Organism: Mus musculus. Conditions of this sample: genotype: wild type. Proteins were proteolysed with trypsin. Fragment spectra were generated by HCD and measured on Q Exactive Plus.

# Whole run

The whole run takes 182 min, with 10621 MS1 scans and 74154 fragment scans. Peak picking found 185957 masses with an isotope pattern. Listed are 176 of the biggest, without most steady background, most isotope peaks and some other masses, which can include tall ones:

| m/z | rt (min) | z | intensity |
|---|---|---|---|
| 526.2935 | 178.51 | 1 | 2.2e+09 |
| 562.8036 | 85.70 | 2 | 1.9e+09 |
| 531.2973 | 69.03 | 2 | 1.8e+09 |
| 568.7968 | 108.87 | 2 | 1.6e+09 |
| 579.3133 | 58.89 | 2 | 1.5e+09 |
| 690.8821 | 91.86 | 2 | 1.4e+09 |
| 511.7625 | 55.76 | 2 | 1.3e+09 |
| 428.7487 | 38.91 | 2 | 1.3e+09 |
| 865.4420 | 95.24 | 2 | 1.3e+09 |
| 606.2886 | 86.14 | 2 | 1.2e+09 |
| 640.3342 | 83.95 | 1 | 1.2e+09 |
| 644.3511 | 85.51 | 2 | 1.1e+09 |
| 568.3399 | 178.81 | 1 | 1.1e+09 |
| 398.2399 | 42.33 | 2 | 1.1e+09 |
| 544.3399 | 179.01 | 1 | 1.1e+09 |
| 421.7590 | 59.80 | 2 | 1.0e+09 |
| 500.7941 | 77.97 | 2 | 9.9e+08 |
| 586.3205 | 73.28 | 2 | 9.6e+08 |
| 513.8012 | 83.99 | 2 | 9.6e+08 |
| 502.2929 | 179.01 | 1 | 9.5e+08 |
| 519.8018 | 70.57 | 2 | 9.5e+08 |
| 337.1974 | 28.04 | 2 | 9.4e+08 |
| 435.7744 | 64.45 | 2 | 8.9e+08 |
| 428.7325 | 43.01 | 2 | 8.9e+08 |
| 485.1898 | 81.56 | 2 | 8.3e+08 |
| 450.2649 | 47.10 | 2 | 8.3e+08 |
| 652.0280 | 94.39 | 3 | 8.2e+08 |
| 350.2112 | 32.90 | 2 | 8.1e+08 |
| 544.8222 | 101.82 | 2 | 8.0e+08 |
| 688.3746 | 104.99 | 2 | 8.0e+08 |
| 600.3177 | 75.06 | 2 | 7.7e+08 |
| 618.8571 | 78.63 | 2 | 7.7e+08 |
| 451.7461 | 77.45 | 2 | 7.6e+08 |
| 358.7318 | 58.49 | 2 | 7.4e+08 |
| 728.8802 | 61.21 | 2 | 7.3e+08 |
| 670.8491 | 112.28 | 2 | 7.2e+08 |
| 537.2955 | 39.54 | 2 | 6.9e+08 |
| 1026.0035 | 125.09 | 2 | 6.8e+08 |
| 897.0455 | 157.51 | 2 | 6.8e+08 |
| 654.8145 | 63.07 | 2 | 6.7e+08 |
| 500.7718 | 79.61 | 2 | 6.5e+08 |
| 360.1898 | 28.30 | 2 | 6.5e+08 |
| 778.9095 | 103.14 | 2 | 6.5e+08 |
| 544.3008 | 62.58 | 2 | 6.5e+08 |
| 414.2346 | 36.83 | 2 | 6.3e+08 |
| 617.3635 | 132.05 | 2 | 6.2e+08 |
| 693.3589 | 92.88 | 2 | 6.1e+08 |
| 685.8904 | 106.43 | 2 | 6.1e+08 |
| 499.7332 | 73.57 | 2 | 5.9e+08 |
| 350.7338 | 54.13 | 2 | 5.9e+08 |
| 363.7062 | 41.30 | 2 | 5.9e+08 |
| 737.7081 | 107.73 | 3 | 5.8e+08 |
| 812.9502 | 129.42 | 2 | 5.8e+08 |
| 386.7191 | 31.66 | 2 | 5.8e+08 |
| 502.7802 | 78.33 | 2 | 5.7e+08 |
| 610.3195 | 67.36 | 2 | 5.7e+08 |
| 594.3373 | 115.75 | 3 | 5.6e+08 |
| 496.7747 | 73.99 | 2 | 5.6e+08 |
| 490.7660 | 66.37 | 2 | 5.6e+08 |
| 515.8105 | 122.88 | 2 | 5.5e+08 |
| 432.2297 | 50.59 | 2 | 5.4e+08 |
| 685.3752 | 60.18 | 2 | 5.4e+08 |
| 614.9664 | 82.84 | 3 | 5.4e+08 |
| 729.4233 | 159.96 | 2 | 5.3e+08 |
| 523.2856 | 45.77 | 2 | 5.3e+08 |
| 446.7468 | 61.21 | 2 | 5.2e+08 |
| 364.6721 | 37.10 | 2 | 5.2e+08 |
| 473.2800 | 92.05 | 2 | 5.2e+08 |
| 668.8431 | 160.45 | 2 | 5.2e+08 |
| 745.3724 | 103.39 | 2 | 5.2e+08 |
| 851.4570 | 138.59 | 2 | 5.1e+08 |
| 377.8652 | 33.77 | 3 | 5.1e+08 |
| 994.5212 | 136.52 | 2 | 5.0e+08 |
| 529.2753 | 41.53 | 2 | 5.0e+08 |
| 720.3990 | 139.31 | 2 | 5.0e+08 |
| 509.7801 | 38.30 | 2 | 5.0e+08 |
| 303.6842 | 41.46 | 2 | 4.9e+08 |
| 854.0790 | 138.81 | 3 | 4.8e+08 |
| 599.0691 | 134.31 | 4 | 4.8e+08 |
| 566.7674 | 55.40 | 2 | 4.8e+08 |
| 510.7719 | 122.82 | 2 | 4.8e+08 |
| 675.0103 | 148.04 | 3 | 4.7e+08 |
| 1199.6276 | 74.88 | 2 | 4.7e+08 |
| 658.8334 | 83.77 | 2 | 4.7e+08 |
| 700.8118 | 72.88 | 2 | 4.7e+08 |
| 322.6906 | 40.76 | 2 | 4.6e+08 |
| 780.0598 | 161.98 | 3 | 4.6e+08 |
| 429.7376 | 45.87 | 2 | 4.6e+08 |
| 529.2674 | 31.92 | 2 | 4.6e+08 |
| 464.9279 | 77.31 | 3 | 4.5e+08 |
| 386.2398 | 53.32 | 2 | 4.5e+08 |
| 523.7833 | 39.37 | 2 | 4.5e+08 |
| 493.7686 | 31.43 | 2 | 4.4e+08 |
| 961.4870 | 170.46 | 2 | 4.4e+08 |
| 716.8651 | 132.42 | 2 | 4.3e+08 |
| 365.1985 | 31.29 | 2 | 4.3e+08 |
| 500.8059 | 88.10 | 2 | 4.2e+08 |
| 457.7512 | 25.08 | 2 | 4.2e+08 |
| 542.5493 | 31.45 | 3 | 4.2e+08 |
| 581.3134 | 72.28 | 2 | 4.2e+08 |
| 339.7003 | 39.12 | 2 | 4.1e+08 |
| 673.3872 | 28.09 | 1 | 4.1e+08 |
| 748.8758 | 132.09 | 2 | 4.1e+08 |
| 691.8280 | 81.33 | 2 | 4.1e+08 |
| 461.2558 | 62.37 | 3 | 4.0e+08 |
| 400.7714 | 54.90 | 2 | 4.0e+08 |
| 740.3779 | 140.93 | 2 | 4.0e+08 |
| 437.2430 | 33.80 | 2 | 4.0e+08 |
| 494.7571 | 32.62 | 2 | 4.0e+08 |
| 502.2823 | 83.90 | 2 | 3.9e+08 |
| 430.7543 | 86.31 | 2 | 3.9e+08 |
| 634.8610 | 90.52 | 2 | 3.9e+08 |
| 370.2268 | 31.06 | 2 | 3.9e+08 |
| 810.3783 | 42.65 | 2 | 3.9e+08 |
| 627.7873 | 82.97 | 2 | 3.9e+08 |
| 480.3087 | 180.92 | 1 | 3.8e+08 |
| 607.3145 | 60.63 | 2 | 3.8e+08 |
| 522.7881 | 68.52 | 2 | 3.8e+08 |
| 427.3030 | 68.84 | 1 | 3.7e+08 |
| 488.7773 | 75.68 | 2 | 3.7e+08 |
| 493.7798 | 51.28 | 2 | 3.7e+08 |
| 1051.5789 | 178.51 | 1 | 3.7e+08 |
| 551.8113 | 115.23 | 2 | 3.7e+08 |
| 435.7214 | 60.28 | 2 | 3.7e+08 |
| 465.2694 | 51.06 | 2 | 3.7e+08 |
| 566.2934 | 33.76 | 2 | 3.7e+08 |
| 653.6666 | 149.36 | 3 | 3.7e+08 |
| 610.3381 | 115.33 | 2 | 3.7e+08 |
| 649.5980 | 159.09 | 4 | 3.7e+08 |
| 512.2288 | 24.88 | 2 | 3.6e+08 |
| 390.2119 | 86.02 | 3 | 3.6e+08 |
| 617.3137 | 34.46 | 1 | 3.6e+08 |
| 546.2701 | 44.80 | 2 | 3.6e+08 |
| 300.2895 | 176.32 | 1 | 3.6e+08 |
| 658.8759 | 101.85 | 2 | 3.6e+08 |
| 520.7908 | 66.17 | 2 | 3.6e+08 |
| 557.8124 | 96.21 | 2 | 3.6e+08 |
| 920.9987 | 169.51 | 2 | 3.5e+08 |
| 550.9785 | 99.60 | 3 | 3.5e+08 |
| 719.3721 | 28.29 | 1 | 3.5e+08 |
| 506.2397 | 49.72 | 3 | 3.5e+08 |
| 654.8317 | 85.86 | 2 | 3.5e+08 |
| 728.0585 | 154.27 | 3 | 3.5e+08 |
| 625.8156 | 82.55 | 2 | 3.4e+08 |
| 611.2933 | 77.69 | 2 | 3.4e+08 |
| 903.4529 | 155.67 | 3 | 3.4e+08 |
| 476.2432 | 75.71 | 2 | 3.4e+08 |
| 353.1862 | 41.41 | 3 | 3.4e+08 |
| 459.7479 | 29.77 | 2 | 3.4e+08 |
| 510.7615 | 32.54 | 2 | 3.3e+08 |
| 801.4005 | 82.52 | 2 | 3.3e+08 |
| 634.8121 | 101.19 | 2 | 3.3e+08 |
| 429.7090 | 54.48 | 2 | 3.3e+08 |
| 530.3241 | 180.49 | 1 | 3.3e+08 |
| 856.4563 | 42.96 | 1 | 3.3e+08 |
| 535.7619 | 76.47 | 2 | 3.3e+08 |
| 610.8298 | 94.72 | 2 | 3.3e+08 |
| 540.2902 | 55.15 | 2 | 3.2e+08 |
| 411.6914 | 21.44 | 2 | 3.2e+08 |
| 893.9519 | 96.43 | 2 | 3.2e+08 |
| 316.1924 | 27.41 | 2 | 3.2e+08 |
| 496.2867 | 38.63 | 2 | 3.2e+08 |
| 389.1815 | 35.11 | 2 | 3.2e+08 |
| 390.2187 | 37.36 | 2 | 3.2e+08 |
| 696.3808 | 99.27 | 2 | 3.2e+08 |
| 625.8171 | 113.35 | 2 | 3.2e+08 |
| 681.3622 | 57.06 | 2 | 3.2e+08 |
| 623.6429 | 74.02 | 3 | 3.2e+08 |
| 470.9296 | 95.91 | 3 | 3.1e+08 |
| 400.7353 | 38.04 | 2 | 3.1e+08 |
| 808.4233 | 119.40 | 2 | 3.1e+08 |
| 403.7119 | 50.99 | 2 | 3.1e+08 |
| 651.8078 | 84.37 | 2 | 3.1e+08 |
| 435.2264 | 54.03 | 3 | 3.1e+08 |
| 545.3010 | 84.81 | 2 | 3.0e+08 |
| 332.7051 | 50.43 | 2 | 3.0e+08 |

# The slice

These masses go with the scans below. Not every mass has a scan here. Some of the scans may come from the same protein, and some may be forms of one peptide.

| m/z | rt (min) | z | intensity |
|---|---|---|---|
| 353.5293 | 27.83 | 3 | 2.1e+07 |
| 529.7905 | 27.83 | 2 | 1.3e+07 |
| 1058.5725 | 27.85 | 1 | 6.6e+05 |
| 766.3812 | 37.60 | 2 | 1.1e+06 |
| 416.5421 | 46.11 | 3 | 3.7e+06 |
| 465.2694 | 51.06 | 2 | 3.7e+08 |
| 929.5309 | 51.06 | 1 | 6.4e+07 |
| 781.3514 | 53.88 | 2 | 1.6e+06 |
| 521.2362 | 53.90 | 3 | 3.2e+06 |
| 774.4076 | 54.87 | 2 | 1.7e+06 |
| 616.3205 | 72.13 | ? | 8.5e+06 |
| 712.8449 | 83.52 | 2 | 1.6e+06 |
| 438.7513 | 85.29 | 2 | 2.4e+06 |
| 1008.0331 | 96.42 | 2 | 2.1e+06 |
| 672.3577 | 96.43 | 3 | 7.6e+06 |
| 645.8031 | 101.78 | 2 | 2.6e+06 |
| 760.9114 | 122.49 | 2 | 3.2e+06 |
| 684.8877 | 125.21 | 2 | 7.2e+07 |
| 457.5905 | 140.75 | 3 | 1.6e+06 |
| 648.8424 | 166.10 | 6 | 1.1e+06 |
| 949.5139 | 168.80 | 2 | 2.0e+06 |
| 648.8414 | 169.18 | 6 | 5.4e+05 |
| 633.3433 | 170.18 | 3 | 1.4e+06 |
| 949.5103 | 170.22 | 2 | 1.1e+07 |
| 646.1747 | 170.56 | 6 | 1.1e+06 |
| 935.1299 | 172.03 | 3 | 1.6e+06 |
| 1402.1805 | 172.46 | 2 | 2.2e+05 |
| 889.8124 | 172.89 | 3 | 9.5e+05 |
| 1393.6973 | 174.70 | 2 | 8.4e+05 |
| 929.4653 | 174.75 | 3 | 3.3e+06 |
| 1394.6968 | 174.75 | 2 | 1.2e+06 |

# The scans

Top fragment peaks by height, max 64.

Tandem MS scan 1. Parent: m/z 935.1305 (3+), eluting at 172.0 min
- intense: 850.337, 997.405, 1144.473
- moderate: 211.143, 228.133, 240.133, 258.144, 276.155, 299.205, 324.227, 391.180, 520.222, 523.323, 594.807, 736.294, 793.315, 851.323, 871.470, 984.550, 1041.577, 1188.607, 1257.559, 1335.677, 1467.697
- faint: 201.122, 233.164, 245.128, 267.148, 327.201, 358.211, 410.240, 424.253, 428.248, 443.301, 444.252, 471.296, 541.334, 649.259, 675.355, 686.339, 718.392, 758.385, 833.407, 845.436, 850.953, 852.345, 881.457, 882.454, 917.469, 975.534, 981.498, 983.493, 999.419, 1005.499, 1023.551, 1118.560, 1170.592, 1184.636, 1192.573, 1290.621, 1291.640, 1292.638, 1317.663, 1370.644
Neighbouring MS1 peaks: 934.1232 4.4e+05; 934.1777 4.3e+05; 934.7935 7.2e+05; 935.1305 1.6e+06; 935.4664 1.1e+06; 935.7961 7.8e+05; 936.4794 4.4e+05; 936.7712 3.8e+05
Fragment matches: {"y2": 276.155, "y3": 391.180, "y4": 520.222, "y5": 649.259, "y6": 736.294, "y7": 793.315, "y8": 850.337, "y9": 997.405, "y10": 1144.473, "y11": 1257.559, "y12": 1370.644, "y13": 1467.697, "b3": 228.133, "b4": 327.201, "b5": 428.248, "b6": 541.334, "b8": 758.385, "b9": 871.470, "b10": 984.550, "b11": 1041.577, "b12": 1188.607, "b13": 1335.677, "y2-H2O": 258.144, "b5-H2O": 410.240, "b6-H2O": 523.323, "b11-H2O": 1023.551, "b12-H2O": 1170.592, "b13-H2O": 1317.663, "a4": 299.205, "int. VT": 201.122, "int. PL": 211.143, "int. FP": 245.128, "int. PLI": 324.227, "int. FPL": 358.211, "int. FPLI": 471.296}
Best match: AVGVTIGC[Carbamidomethyl]ILGM[Oxidation]FPLIFFGGSEEDEK via the M+1 peak (very high)
Protein: Transmembrane protein 65 (Tmem65, Q4VAE3)

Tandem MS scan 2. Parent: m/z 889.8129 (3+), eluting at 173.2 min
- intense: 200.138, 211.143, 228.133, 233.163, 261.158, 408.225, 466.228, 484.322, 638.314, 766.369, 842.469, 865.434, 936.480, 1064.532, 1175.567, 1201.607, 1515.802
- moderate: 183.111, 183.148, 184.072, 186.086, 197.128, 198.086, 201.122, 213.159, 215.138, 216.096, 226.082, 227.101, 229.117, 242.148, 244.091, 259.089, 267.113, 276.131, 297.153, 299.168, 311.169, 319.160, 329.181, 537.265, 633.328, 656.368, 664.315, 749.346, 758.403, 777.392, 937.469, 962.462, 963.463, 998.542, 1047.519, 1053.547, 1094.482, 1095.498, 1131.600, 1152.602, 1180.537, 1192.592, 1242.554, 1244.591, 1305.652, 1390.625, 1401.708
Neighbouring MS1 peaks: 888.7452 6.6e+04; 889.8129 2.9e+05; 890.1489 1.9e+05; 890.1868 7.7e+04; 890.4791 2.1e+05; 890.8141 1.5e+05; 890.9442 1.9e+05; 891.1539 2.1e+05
Fragment matches: {"y3": 319.160, "y4": 466.228, "y5": 537.265, "y6": 638.314, "y7": 766.369, "y8": 865.434, "y9": 936.480, "y10": 1064.532, "y11": 1192.592, "y14": 1515.802, "y14^2": 758.403, "b2": 261.158, "b3": 408.225, "b11": 1152.602, "y7-NH3": 749.346, "y10-NH3": 1047.519, "y11-NH3": 1175.567, "a2": 233.163, "int. GFA": 276.131, "int. QAV": 299.168, "int. VQT-H2O": 311.169, "int. VQT": 329.181}
Best match: FLFLVGGFAEAPLLQQAVQTAFGDK (very high)
Protein: Heat shock 70 kDa protein 12A (Hspa12a, Q8K0U4)

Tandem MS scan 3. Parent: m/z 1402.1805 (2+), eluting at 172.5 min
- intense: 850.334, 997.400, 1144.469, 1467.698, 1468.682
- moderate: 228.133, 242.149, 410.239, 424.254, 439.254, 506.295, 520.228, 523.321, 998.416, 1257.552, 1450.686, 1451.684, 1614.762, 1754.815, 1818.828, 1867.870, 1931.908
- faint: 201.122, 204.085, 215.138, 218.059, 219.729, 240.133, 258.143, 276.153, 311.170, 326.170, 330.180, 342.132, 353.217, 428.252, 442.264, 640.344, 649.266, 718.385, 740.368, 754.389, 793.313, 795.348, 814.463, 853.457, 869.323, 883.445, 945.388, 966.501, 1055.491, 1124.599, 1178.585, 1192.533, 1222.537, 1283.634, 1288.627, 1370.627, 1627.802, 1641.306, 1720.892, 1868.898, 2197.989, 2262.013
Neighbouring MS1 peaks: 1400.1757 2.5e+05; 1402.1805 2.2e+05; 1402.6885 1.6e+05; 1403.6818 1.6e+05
Fragment matches: {"y2": 276.153, "y4": 520.228, "y5": 649.266, "y7": 793.313, "y8": 850.334, "y9": 997.400, "y10": 1144.469, "y11": 1257.552, "y12": 1370.627, "y13": 1467.698, "y14": 1614.762, "y16": 1818.828, "y17": 1931.908, "y20": 2262.013, "b3": 228.133, "b5": 428.252, "y2-H2O": 258.143, "y13-NH3": 1450.686, "y16-CH4SO": 1754.815, "b5-H2O": 410.239, "b6-H2O": 523.321, "b8-H2O": 740.368, "b9-H2O": 853.457, "b12-CH4SO": 1124.599, "int. VT": 201.122, "int. TI": 215.138, "int. GC[Carbamidomethyl]": 218.059, "y13-NH3 M+1": 1451.684}
Best match: AVGVTIGC[Carbamidomethyl]ILGM[Oxidation]FPLIFFGGSEEDEK via the M+1 peak (high)
Protein: Transmembrane protein 65 (Tmem65, Q4VAE3)

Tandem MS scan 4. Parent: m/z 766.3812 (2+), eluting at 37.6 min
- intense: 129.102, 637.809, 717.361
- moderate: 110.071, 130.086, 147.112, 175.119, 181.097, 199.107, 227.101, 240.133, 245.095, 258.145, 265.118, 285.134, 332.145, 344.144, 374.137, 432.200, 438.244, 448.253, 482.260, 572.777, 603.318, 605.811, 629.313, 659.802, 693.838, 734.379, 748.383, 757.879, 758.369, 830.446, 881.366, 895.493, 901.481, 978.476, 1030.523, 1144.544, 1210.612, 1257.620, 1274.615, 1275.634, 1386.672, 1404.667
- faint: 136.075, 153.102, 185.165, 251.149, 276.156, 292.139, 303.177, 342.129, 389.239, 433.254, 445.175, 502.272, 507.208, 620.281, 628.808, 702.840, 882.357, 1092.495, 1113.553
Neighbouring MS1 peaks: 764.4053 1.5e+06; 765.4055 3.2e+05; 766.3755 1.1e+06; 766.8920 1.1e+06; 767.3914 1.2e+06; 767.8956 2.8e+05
Fragment matches: {"y1": 175.119, "y3": 303.177, "y5": 502.272, "y6": 603.318, "y7": 717.361, "y8": 830.446, "y9": 901.481, "y10": 1030.523, "y12": 1274.615, "y12^2": 637.809, "b2": 258.145, "y12-CH4SO": 1210.612, "y12-CH4SO^2": 605.811, "y12-H2O^2": 628.808, "b2-H2O": 240.133, "precursor-CH4SO^2": 734.379, "int. EPM[Oxidation]": 374.137, "int. PM[Oxidation]EA": 445.175}
Best match: KEPM[Oxidation]EALNTAQGAR (very high)
Protein: Transmembrane protein 65 (Tmem65, Q4VAE3)

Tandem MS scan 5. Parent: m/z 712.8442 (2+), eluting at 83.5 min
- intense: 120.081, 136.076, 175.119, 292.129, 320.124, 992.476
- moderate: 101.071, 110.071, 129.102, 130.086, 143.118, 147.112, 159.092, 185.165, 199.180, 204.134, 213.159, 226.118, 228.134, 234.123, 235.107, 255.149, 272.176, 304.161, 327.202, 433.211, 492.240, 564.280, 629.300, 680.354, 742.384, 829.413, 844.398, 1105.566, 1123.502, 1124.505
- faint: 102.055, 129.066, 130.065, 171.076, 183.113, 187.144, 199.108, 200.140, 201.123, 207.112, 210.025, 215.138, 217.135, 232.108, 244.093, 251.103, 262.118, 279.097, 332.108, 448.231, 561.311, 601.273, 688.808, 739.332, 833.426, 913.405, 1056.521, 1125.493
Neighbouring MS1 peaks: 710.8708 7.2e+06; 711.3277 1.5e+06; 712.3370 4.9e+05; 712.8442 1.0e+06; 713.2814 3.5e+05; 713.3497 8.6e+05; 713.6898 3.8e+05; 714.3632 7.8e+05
Fragment matches: {"y1": 175.119, "y2": 304.161, "y4": 492.240, "y5": 629.300, "y6": 742.384, "y7": 829.413, "y8": 992.476, "y9": 1105.566, "b2": 320.124, "b3": 433.211, "a2": 292.129, "int. SL-H2O": 183.113, "int. SL": 201.123, "int. YS": 251.103, "immonium E": 102.055, "immonium H": 110.071, "immonium F": 120.081, "immonium Y": 136.076}
Best match: [Carbamidomethyl]-DFIYSLHSTER (low); alternatively D[Carbamidomethyl]FIYSLHSTER (very low)
Protein: Transmembrane protein 65 (Tmem65, Q4VAE3), if the peptide is right

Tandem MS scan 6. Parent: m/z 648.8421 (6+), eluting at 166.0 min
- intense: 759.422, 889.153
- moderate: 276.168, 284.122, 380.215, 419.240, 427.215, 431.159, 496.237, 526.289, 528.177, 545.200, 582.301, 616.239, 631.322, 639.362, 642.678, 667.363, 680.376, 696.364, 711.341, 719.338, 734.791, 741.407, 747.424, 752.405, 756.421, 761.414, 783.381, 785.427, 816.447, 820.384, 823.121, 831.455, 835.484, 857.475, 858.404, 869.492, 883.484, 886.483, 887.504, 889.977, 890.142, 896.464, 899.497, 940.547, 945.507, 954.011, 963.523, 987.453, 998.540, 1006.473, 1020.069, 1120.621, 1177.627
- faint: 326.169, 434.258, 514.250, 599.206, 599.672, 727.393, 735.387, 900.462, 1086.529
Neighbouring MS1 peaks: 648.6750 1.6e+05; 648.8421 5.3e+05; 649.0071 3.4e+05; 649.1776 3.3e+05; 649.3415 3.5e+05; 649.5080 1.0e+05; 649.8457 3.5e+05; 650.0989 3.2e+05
Fragment matches: {"y4": 434.258, "y7": 759.422, "y7^2": 380.215, "y8": 887.504, "y15^3": 599.672, "y16^2": 963.523, "y16^3": 642.678, "y17^2": 1020.069, "y17^3": 680.376, "y20^2": 1177.627, "y20^3": 785.427, "y21^3": 823.121, "y23^3": 889.153, "b4": 431.159, "y7-H2O": 741.407, "y8-H2O": 869.492, "y9-NH3": 998.540, "int. PDA": 284.122, "int. PEV": 326.169, "int. PTID": 427.215, "int. PTIDS": 514.250, "int. PDAM[Oxidation]N": 545.200, "int. PDAM[Oxidation]NA": 616.239}
Best match: MSPDAM[Oxidation]NALFKPTIDSIIEHLRDLFQKPEVSTVK via the M+1 peak (moderate)
Protein: Heat shock 70 kDa protein 12A (Hspa12a, Q8K0U4), if the peptide is right

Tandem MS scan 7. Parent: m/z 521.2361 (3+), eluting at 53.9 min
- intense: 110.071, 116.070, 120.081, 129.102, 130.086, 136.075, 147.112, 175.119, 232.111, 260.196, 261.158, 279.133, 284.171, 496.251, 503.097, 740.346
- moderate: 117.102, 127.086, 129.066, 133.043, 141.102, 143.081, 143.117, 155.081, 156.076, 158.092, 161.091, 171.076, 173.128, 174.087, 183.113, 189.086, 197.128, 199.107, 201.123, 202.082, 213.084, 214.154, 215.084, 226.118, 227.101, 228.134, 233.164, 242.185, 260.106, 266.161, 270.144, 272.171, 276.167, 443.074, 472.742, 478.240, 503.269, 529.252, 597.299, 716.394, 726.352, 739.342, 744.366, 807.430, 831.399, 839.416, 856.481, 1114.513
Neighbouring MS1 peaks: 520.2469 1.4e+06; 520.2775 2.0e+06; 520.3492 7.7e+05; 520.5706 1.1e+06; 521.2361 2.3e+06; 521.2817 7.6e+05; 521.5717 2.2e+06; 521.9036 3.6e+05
Fragment matches: {"y1": 147.112, "y2": 284.171, "y4": 496.251, "y5": 597.299, "y6": 744.366, "y7": 831.399, "y9^2": 529.252, "y10": 1114.513, "b2": 189.086, "y1-H2O": 129.102, "y1-NH3": 130.086, "y2-H2O": 266.161, "y4-H2O": 478.240, "y6-H2O": 726.352, "b2-H2O": 171.076, "b3-H2O": 270.144, "a2": 161.091, "immonium H": 110.071, "immonium F": 120.081, "immonium C(cam)": 133.043}
Best match: STVC[Carbamidomethyl]GPESFTPDHK (very high)
Protein: Sarcosine dehydrogenase, mitochondrial (Sardh, Q99LB7)

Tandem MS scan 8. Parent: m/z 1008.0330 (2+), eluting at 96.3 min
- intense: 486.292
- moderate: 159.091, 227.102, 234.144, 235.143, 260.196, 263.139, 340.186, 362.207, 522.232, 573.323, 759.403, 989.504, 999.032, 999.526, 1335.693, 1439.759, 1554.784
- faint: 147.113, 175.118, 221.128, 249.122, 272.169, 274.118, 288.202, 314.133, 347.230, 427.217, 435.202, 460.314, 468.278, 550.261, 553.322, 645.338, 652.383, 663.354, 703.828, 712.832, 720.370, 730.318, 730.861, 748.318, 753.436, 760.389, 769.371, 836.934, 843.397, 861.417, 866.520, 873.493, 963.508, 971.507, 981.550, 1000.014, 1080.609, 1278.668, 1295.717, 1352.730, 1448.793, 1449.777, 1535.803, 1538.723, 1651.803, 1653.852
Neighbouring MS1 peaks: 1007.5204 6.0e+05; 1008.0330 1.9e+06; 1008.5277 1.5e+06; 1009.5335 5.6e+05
Fragment matches: {"y1": 175.118, "y2": 288.202, "y4": 553.322, "y5": 652.383, "y6": 753.436, "y7": 866.520, "y8": 981.550, "y9": 1080.609, "y12": 1295.717, "y13": 1352.730, "y14": 1439.759, "y15": 1554.784, "y16": 1653.852, "b2": 263.139, "b3": 362.207, "y12-NH3": 1278.668, "y13-NH3": 1335.693, "a2": 235.143, "precursor-H2O^2": 999.032, "precursor-NH3^2": 999.526}
Best match: YVVVDSGGGTVDLTVHQIR (very high)
Protein: Heat shock 70 kDa protein 12A (Hspa12a, Q8K0U4)

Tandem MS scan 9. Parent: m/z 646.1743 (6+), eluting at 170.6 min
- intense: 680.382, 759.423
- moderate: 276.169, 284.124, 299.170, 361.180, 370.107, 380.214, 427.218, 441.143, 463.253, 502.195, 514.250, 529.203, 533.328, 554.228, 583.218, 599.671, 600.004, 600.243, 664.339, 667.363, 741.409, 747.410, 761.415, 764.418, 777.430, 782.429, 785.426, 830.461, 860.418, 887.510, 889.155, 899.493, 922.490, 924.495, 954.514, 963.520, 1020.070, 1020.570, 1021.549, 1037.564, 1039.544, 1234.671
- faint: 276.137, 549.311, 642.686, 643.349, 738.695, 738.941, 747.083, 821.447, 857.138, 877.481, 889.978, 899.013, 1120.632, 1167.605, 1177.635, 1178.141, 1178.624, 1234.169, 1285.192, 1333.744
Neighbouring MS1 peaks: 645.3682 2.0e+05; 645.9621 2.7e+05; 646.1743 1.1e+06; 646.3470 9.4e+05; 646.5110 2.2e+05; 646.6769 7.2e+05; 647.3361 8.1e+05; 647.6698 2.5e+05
Fragment matches: {"y5": 533.328, "y7": 759.423, "y7^2": 380.214, "y8": 887.510, "y14^2": 830.461, "y15^2": 899.013, "y15^3": 599.671, "y16^2": 963.520, "y16^3": 642.686, "y17^2": 1020.070, "y17^3": 680.382, "y19^3": 747.083, "y20^2": 1177.635, "y20^3": 785.426, "y21^2": 1234.169, "y23^3": 889.155, "b5": 502.195, "b16^2": 860.418, "y7-H2O": 741.409, "y16-H2O^2": 954.514, "int. PDA": 284.124, "int. NAL": 299.170, "int. PTID": 427.218, "int. PTIDS": 514.250, "int. PDAMN": 529.203, "int. PDAMNA": 600.243, "y15^3 M+1": 600.004, "y19^3 M+1": 747.410, "y17^2 M+1": 1020.570, "y20^2 M+1": 1178.141, "y21^2 M+1": 1234.671}
Best match: MSPDAMNALFKPTIDSIIEHLRDLFQKPEVSTVK via the M+1 peak (moderate); alternatively MSPDAMN[Deamidated]ALFKPTIDSIIEHLRDLFQKPEVSTVK (very low); alternatively MSPDAMNALFKPTIDSIIEHLRDLFQ[Deamidated]KPEVSTVK (very low)
Protein: Heat shock 70 kDa protein 12A (Hspa12a, Q8K0U4)

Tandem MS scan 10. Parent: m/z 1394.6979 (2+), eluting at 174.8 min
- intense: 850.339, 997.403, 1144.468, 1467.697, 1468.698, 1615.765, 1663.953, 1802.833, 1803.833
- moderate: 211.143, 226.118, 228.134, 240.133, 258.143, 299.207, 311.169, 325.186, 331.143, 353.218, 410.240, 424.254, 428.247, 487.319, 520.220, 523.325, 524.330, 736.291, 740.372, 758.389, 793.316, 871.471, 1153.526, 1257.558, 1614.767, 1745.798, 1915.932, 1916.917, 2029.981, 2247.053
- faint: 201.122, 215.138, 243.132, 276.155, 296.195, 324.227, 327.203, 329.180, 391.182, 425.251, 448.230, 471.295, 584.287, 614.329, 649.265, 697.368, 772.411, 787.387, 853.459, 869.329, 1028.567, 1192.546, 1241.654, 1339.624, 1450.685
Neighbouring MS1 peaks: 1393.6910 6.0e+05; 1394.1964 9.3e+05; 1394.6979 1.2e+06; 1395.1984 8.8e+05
Fragment matches: {"y2": 276.155, "y3": 391.182, "y4": 520.220, "y5": 649.265, "y6": 736.291, "y7": 793.316, "y8": 850.339, "y9": 997.403, "y10": 1144.468, "y11": 1257.558, "y13": 1467.697, "y14": 1614.767, "y15": 1745.798, "y16": 1802.833, "y17": 1915.932, "b3": 228.134, "b4": 327.203, "b5": 428.247, "b8": 758.389, "b9": 871.471, "y2-H2O": 258.143, "y13-NH3": 1450.685, "b5-H2O": 410.240, "b6-H2O": 523.325, "b8-H2O": 740.372, "b9-H2O": 853.459, "a4": 299.207, "int. VT": 201.122, "int. PL": 211.143, "int. TI": 215.138, "int. PLI": 324.227, "int. IGC[Carbamidomethyl]": 331.143, "int. FPLI": 471.295, "b6-H2O M+1": 524.330, "y13 M+1": 1468.698, "y14 M+1": 1615.765, "y16 M+1": 1803.833}
Best match: AVGVTIGC[Carbamidomethyl]ILGMFPLIFFGGSEEDEK via the M+2 peak (very high)
Protein: Transmembrane protein 65 (Tmem65, Q4VAE3)

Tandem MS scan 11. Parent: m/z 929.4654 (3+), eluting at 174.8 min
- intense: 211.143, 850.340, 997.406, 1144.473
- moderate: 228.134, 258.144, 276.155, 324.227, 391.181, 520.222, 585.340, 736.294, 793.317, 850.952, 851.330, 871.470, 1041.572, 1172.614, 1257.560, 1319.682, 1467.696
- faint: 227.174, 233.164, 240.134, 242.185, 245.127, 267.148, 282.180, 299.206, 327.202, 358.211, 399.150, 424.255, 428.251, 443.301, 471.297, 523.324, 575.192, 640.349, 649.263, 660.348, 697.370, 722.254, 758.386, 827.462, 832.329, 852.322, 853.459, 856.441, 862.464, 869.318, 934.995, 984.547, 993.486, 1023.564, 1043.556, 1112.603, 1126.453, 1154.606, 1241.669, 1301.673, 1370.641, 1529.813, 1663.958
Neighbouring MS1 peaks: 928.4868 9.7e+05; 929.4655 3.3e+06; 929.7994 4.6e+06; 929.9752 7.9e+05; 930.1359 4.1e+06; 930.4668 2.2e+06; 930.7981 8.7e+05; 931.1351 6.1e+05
Fragment matches: {"y2": 276.155, "y3": 391.181, "y4": 520.222, "y5": 649.263, "y6": 736.294, "y7": 793.317, "y8": 850.340, "y9": 997.406, "y10": 1144.473, "y11": 1257.560, "y12": 1370.641, "y13": 1467.696, "b3": 228.134, "b4": 327.202, "b5": 428.251, "b8": 758.386, "b9": 871.470, "b10": 984.547, "b11": 1041.572, "b12": 1172.614, "b13": 1319.682, "b15": 1529.813, "y2-H2O": 258.144, "y8-H2O": 832.329, "y10-H2O": 1126.453, "b6-H2O": 523.324, "b9-H2O": 853.459, "b11-H2O": 1023.564, "b12-H2O": 1154.606, "b13-H2O": 1301.673, "a4": 299.206, "int. PL": 211.143, "int. IL": 227.174, "int. FP": 245.127, "int. PLI": 324.227, "int. FPL": 358.211, "int. FPLI": 471.297}
Best match: AVGVTIGC[Carbamidomethyl]ILGMFPLIFFGGSEEDEK (very high)
Protein: Transmembrane protein 65 (Tmem65, Q4VAE3)

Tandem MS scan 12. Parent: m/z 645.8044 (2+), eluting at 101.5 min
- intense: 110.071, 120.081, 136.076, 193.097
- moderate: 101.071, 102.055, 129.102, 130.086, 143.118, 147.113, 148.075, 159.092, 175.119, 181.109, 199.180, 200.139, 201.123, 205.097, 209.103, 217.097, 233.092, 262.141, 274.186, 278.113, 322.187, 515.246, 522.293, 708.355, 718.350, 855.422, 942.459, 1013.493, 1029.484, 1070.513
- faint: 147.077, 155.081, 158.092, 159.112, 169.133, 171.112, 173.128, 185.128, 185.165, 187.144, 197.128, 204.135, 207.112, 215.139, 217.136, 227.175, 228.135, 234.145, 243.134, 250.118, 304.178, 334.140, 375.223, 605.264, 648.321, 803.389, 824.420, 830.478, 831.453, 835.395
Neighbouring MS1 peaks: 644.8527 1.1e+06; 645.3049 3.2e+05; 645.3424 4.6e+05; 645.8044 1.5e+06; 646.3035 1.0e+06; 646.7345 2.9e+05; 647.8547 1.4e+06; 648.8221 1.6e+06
Fragment matches: {"y1": 147.113, "y2": 262.141, "y3": 375.223, "y4": 522.293, "y6": 708.355, "y7": 855.422, "y8": 942.459, "y9": 1013.493, "y10": 1070.513, "b2": 278.113, "y1-H2O": 129.102, "y1-NH3": 130.086, "a1": 193.097, "a2": 250.118, "int. FG": 205.097, "int. FGE": 334.140, "immonium E": 102.055, "immonium F": 120.081, "immonium Y": 136.076}
Best match: [Carbamidomethyl]-YGASFGEFIDK (high)
Protein: ATP synthase peripheral stalk subunit b, mitochondrial (Atp5pb, Q9CQQ7)

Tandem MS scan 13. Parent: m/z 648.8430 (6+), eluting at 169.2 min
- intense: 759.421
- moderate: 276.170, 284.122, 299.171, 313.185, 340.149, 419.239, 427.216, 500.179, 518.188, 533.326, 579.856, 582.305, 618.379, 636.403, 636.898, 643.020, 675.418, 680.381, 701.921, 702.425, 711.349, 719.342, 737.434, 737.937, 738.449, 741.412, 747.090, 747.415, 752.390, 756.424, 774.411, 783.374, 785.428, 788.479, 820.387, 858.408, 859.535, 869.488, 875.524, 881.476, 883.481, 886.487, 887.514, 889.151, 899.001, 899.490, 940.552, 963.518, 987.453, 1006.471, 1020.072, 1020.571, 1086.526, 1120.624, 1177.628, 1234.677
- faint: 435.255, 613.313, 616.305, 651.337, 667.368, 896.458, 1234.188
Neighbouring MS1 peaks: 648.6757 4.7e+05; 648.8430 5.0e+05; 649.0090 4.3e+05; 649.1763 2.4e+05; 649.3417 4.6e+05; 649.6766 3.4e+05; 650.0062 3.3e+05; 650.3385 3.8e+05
Fragment matches: {"y5": 533.326, "y7": 759.421, "y8": 887.514, "y15^2": 899.001, "y16^2": 963.518, "y17^2": 1020.072, "y17^3": 680.381, "y19^3": 747.090, "y20^2": 1177.628, "y20^3": 785.428, "y21^2": 1234.188, "y23^3": 889.151, "b5": 518.188, "y7-H2O": 741.412, "y8-H2O^2": 435.255, "b5-H2O": 500.179, "int. PDA": 284.122, "int. NAL": 299.171, "int. PTID": 427.216, "int. PEVSTV": 613.313, "y17^2 M+1": 1020.571}
Best match: M[Oxidation]SPDAMNALFKPTIDSIIEHLRDLFQKPEVSTVK via the M+1 peak (moderate)
Protein: Heat shock 70 kDa protein 12A (Hspa12a, Q8K0U4), if the peptide is right

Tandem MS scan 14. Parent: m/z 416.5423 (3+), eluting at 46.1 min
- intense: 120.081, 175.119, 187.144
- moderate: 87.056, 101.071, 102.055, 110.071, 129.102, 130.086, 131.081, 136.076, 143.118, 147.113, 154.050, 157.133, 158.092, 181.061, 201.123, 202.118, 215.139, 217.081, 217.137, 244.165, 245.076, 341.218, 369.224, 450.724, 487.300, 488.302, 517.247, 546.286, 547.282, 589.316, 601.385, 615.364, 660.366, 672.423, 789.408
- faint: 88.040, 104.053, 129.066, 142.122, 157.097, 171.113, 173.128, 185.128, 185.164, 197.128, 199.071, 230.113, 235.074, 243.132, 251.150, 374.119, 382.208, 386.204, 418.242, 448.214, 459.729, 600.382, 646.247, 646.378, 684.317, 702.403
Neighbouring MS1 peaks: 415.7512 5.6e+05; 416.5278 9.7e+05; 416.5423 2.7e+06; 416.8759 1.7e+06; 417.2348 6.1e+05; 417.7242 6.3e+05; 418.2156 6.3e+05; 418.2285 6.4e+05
Fragment matches: {"y1": 147.113, "y3": 418.242, "y4": 547.282, "y5": 660.366, "y6": 789.408, "y7^2": 459.729, "y8^2": 517.247, "b2": 215.139, "y1-H2O": 129.102, "y1-NH3": 130.086, "y6-H2O^2": 386.204, "y7-H2O^2": 450.724, "b2-H2O": 197.128, "a2": 187.144, "int. DEE": 374.119, "immonium D": 88.040, "immonium E": 102.055}
Best match: TIDEELERDK (very high)
Protein: Thioredoxin-related transmembrane protein 2 (Tmx2, Q9D710)

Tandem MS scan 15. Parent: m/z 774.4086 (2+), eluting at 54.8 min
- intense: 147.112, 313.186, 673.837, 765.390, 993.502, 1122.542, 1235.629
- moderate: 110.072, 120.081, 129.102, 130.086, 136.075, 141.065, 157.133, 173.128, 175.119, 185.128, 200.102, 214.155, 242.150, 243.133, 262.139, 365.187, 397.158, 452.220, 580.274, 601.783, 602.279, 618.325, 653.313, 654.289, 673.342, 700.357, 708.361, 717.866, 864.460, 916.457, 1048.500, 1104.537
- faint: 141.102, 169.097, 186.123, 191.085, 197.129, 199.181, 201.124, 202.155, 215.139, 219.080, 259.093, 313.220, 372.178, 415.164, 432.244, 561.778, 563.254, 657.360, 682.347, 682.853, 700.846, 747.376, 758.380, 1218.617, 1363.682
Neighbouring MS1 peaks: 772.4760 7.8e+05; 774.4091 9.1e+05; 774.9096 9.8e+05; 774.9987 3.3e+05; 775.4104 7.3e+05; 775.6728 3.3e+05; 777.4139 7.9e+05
Fragment matches: {"y1": 147.112, "y3": 365.187, "y4": 452.220, "y5": 580.274, "y6": 765.390, "y7": 864.460, "y8": 993.502, "y9": 1122.542, "y9^2": 561.778, "y10": 1235.629, "y10^2": 618.325, "y11": 1363.682, "y11^2": 682.347, "y12^2": 717.866, "b2": 185.128, "b3": 313.186, "y1-H2O": 129.102, "y1-NH3": 130.086, "y5-NH3": 563.254, "y6-H2O": 747.376, "y9-H2O": 1104.537, "y11-H2O^2": 673.342, "y11-NH3^2": 673.837, "a2": 157.133, "int. SM-CO": 191.085, "int. AQ": 200.102, "int. QL-CO": 214.155, "int. LE-CO": 215.139, "int. SM": 219.080, "int. QL": 242.150, "int. LE": 243.133, "int. EE": 259.093, "int. LEE": 372.178, "y11^2 M+1": 682.853}
Best match: IAQLEEVK[Carbamidomethyl]QSSMK (moderate)
Protein: ATP synthase peripheral stalk subunit b, mitochondrial (Atp5pb, Q9CQQ7), if the peptide is right

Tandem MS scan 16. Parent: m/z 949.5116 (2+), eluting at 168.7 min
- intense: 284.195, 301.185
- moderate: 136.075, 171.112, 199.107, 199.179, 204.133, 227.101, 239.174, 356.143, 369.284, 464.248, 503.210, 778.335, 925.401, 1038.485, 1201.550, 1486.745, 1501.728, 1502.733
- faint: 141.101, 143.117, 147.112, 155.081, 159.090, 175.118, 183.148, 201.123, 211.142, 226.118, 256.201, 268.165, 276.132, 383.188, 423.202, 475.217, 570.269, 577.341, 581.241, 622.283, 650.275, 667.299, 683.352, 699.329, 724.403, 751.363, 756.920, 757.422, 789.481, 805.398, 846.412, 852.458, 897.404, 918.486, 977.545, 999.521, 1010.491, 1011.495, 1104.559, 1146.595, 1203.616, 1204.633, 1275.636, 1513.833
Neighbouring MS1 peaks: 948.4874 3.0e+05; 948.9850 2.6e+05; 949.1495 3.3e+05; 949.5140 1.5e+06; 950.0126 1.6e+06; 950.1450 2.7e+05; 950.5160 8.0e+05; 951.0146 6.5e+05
Fragment matches: no assignments
Best match: unidentified

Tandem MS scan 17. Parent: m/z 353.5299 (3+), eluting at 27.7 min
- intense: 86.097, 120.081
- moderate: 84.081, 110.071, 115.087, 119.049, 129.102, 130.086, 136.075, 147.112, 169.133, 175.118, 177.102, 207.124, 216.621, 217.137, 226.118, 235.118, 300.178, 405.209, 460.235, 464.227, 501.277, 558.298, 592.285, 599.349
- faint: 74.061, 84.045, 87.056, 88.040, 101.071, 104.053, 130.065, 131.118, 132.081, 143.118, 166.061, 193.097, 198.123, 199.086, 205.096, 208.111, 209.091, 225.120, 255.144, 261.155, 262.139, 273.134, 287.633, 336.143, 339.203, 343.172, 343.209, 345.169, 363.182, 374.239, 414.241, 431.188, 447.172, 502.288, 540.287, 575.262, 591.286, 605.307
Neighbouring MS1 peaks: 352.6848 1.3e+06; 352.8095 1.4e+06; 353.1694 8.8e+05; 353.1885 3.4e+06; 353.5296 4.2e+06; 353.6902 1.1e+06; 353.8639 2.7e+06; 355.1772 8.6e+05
Fragment matches: {"y1": 147.112, "y1^2": 74.061, "y2": 261.155, "y3": 374.239, "y5": 599.349, "y5^2": 300.178, "b2": 226.118, "b6^2": 343.172, "y1-H2O": 129.102, "y1-NH3": 130.086, "b2-H2O": 208.111, "b2-NH3": 209.091, "a2": 198.123, "int. PQL": 339.203, "immonium Q-NH3": 84.045, "immonium K-NH3": 84.081, "immonium L/I": 86.097, "immonium N": 87.056, "immonium Q": 101.071, "immonium H": 110.071}
Best match: PQPHPQLNK (high)

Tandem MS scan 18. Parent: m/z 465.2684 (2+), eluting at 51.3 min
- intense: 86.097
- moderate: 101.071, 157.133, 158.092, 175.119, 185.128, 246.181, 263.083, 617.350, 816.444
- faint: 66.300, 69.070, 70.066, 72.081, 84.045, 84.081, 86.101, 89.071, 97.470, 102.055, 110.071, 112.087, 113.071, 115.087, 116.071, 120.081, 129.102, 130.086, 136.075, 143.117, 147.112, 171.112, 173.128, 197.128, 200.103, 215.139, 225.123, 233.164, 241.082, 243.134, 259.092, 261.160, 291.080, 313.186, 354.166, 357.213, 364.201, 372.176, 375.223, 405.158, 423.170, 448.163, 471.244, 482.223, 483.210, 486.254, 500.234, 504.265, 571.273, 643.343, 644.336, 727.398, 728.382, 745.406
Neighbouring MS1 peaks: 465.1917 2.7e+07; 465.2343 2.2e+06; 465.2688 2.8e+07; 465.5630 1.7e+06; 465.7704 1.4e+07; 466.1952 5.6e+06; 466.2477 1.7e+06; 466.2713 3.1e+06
Fragment matches: {"y1": 147.112, "y2": 246.181, "y3": 375.223, "y4": 504.265, "y5": 617.350, "y6": 745.406, "y7": 816.444, "b2": 185.128, "b3": 313.186, "y1-H2O": 129.102, "y1-NH3": 130.086, "y3-H2O": 357.213, "y4-H2O": 486.254, "y6-H2O": 727.398, "y6-NH3": 728.382, "y6-H2O^2": 364.201, "a2": 157.133, "int. AQ": 200.103, "int. LE-CO": 215.139, "int. LE-H2O": 225.123, "int. EE-H2O": 241.082, "int. LE": 243.134, "int. EE": 259.092, "int. LEE-H2O": 354.166, "int. LEE": 372.176, "int. LEEV": 471.244, "int. QLEE": 500.234, "immonium V": 72.081, "immonium E-H2O": 84.045, "immonium K-NH3": 84.081, "immonium L/I": 86.097, "immonium Q": 101.071, "immonium E": 102.055}
Best match: IAQLEEVK (very high)
Protein: ATP synthase peripheral stalk subunit b, mitochondrial (Atp5pb, Q9CQQ7)

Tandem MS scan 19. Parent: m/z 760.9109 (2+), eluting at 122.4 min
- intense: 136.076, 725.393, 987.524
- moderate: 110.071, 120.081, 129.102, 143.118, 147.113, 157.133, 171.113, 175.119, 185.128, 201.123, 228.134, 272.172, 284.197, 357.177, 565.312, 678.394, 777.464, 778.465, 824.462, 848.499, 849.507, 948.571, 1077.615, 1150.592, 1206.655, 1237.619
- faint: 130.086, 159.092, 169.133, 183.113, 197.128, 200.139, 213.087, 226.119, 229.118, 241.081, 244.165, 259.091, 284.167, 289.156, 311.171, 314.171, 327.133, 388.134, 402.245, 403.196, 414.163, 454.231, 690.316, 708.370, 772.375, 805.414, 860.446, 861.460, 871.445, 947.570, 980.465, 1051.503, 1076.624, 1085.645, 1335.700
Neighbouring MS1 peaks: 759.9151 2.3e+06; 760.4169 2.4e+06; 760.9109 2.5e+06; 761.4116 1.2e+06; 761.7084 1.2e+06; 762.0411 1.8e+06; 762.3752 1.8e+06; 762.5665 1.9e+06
Fragment matches: {"y1": 175.119, "y2": 272.172, "y6": 725.393, "y7": 824.462, "y8": 987.524, "y9": 1150.592, "y10": 1237.619, "b2": 171.113, "b3": 284.197, "y6-NH3": 708.370, "a2": 143.118, "int. VP-CO": 169.133, "int. LS-H2O": 183.113, "int. VP": 197.128, "int. QV-CO": 200.139, "int. LS": 201.123, "int. PQ": 226.119, "int. QV": 228.134, "int. VE": 229.118, "int. YY": 327.133, "int. QVE": 357.177, "int. SYY": 414.163, "int. PQVE": 454.231, "immonium Y": 136.076}
Best match: GLLSYYVPQVEPR (very high)
Protein: Small ribosomal subunit protein mS40 (Mrps18b, Q99N84)

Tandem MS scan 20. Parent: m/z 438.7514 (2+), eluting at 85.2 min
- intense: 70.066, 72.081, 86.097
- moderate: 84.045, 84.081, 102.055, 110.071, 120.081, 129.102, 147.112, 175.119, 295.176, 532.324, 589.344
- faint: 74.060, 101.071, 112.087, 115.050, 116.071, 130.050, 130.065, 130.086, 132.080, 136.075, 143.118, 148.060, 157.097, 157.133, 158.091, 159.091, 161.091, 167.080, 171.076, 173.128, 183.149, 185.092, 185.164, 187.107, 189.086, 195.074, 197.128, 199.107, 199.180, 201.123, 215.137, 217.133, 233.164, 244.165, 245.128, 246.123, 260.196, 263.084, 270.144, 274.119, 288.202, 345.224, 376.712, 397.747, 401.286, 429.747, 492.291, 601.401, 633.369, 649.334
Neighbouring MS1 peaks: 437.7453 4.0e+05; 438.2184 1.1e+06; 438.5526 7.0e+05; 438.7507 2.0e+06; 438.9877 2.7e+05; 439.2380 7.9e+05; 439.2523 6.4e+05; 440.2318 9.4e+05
Fragment matches: {"y1": 175.119, "y3": 345.224, "y4": 492.291, "y5": 589.344, "y5^2": 295.176, "b2": 189.086, "y1-NH3": 158.091, "b2-H2O": 171.076, "b3-H2O": 270.144, "a1": 74.060, "a2": 161.091, "precursor-H2O^2": 429.747, "int. SV": 187.107, "int. VP": 197.128, "int. PF-CO": 217.133, "int. PF": 245.128, "immonium P": 70.066, "immonium V": 72.081, "immonium L/I": 86.097, "immonium R-NH3": 112.087, "immonium F": 120.081}
Best match: TSVPFLGR (very high)
Protein: Sarcosine dehydrogenase, mitochondrial (Sardh, Q99LB7)

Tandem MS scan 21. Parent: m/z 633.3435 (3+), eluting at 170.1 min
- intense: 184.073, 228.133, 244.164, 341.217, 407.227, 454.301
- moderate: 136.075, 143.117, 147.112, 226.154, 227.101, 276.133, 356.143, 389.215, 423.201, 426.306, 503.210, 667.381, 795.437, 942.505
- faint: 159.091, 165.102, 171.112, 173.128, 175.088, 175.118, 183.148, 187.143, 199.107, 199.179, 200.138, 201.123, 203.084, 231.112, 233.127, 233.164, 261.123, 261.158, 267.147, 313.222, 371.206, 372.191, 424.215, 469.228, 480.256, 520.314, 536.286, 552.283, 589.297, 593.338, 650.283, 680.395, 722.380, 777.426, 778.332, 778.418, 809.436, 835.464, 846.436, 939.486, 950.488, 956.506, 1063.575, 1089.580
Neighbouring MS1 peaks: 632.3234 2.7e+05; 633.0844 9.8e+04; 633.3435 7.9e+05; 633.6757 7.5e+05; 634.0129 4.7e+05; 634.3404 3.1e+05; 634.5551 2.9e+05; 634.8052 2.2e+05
Fragment matches: {"y1": 147.112, "y2": 244.164, "y3": 407.227, "y4": 520.314, "y5": 667.381, "y6": 795.437, "y7": 942.505, "y8": 1089.580, "b1": 171.112, "b2": 228.133, "b3": 341.217, "b4": 454.301, "b6": 680.395, "b7": 809.436, "b8": 956.506, "y2-H2O": 226.154, "y3-H2O": 389.215, "a1": 143.117, "a2": 200.138, "a3": 313.222, "a4": 426.306, "int. PE-CO": 199.107, "int. PE": 227.101, "int. YP-CO": 233.127, "int. FL-CO": 233.164, "int. YP": 261.123, "int. FL": 261.158, "int. FQ": 276.133, "int. PEE": 356.143, "int. FFQ": 423.201, "int. IPEE": 469.228, "int. PEEF": 503.210, "int. FQFL": 536.286, "int. QFLY": 552.283, "int. PEEFF": 650.283, "int. PEEFFQ": 778.332, "immonium Y": 136.075}
Best match: [Carbamidomethyl]-LGLIPEEFFQFLYPK (high)
Protein: ATP synthase peripheral stalk subunit b, mitochondrial (Atp5pb, Q9CQQ7)

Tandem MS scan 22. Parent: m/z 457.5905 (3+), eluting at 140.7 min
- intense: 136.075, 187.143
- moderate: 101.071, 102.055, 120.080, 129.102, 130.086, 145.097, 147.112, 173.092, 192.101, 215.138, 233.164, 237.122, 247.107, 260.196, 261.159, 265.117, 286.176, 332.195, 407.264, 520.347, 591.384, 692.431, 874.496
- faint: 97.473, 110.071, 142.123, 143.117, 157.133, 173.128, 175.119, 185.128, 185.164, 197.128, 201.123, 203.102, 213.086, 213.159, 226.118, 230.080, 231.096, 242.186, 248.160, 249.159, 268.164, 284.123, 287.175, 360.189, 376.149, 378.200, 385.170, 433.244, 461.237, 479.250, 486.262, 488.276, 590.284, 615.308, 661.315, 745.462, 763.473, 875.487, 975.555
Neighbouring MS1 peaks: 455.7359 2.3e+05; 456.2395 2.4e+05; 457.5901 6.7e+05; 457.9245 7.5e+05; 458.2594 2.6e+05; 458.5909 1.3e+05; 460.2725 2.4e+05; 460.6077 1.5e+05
Fragment matches: {"y1": 147.112, "y2": 260.196, "y3": 407.264, "y4": 520.347, "y5": 591.384, "y6": 692.431, "y7": 763.473, "b2": 215.138, "b3": 378.200, "b4": 479.250, "y1-H2O": 129.102, "y1-NH3": 130.086, "y2-H2O": 242.186, "y7-H2O": 745.462, "y8-H2O": 874.496, "y8-NH3": 875.487, "y9-H2O": 975.555, "y9-H2O^2": 488.276, "b2-H2O": 197.128, "b3-H2O": 360.189, "b4-H2O": 461.237, "b5-H2O": 590.284, "b6-H2O": 661.315, "a2": 187.143, "int. AT-CO": 145.097, "int. AL-CO": 157.133, "int. AT": 173.092, "int. AL": 185.128, "int. TE-CO": 203.102, "int. TE-H2O": 213.086, "int. TE": 231.096, "int. LF-CO": 233.164, "int. YT-CO": 237.122, "int. YT-H2O": 247.107, "int. LF": 261.159, "int. YT": 265.117, "int. TAL-H2O": 268.164, "int. TAL": 286.176, "int. ALF": 332.195, "int. TALF": 433.244, "immonium E": 102.055, "immonium F": 120.080, "immonium Y": 136.075}
Best match: TLYTEATALFIK (very high)
Protein: Acyl-coenzyme A thioesterase THEM4 (Them4, Q3UUI3)

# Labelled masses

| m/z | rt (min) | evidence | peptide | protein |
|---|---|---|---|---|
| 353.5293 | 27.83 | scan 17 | PQPHPQLNK | - |
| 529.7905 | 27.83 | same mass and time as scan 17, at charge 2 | PQPHPQLNK | - |
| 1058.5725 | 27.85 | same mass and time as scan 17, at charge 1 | PQPHPQLNK | - |
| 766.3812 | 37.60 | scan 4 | KEPM[Oxidation]EALNTAQGAR | Tmem65 |
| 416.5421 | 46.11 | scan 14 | TIDEELERDK | Tmx2 |
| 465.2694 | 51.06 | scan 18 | IAQLEEVK | Atp5pb |
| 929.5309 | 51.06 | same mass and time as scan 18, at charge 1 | IAQLEEVK | Atp5pb |
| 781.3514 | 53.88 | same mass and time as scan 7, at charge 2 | STVC[Carbamidomethyl]GPESFTPDHK | Sardh |
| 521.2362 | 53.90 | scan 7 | STVC[Carbamidomethyl]GPESFTPDHK | Sardh |
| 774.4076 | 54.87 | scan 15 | IAQLEEVK[Carbamidomethyl]QSSMK (uncertain) | Atp5pb, if the peptide is right |
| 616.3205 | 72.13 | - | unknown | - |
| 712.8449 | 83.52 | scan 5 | [Carbamidomethyl]-DFIYSLHSTER (uncertain) | Tmem65, if the peptide is right |
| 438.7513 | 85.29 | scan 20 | TSVPFLGR | Sardh |
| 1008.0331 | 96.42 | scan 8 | YVVVDSGGGTVDLTVHQIR | Hspa12a |
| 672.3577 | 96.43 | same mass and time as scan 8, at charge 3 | YVVVDSGGGTVDLTVHQIR | Hspa12a |
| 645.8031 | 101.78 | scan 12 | [Carbamidomethyl]-YGASFGEFIDK | Atp5pb |
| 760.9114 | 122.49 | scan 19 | GLLSYYVPQVEPR | Mrps18b |
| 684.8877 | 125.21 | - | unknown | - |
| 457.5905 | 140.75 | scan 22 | TLYTEATALFIK | Them4 |
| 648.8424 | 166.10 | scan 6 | MSPDAM[Oxidation]NALFKPTIDSIIEHLRDLFQKPEVSTVK via the M+1 peak (uncertain) | Hspa12a, if the peptide is right |
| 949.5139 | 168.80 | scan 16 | unknown | - |
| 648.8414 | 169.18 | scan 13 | M[Oxidation]SPDAMNALFKPTIDSIIEHLRDLFQKPEVSTVK via the M+1 peak (uncertain) | Hspa12a, if the peptide is right |
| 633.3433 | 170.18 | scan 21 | [Carbamidomethyl]-LGLIPEEFFQFLYPK | Atp5pb |
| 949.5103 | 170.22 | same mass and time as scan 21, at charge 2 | [Carbamidomethyl]-LGLIPEEFFQFLYPK | Atp5pb |
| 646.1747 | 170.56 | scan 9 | MSPDAMNALFKPTIDSIIEHLRDLFQKPEVSTVK via the M+1 peak (modification uncertain) | Hspa12a |
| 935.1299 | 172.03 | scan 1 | AVGVTIGC[Carbamidomethyl]ILGM[Oxidation]FPLIFFGGSEEDEK via the M+1 peak | Tmem65 |
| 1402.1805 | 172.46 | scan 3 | AVGVTIGC[Carbamidomethyl]ILGM[Oxidation]FPLIFFGGSEEDEK via the M+1 peak | Tmem65 |
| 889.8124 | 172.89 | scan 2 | FLFLVGGFAEAPLLQQAVQTAFGDK | Hspa12a |
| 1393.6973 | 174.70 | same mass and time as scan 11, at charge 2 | AVGVTIGC[Carbamidomethyl]ILGMFPLIFFGGSEEDEK | Tmem65 |
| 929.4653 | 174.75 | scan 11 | AVGVTIGC[Carbamidomethyl]ILGMFPLIFFGGSEEDEK | Tmem65 |
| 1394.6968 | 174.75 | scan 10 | AVGVTIGC[Carbamidomethyl]ILGMFPLIFFGGSEEDEK via the M+2 peak | Tmem65 |

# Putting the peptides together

- Scans 1, 3, 4, 10 and 11: 2 peptides of Transmembrane protein 65 (Tmem65, Q4VAE3). These scans cover residues 54-67 and 204-229 of its 234 residues. Scan 5 may belong here too.
- Scans 2, 8 and 9: 3 peptides of Heat shock 70 kDa protein 12A (Hspa12a, Q8K0U4). These scans cover residues 311-329 and 443-501 of its 675 residues. Scans 6 and 13 may belong here too.
- Scans 7 and 20: 2 peptides of Sarcosine dehydrogenase, mitochondrial (Sardh, Q99LB7). These scans cover residues 379-392 and 804-811 of its 919 residues.
- Scans 12, 18 and 21: 3 peptides of ATP synthase peripheral stalk subunit b, mitochondrial (Atp5pb, Q9CQQ7). These scans cover residues 56-70, 116-126 and 132-139 of its 256 residues. Scan 15 may belong here too.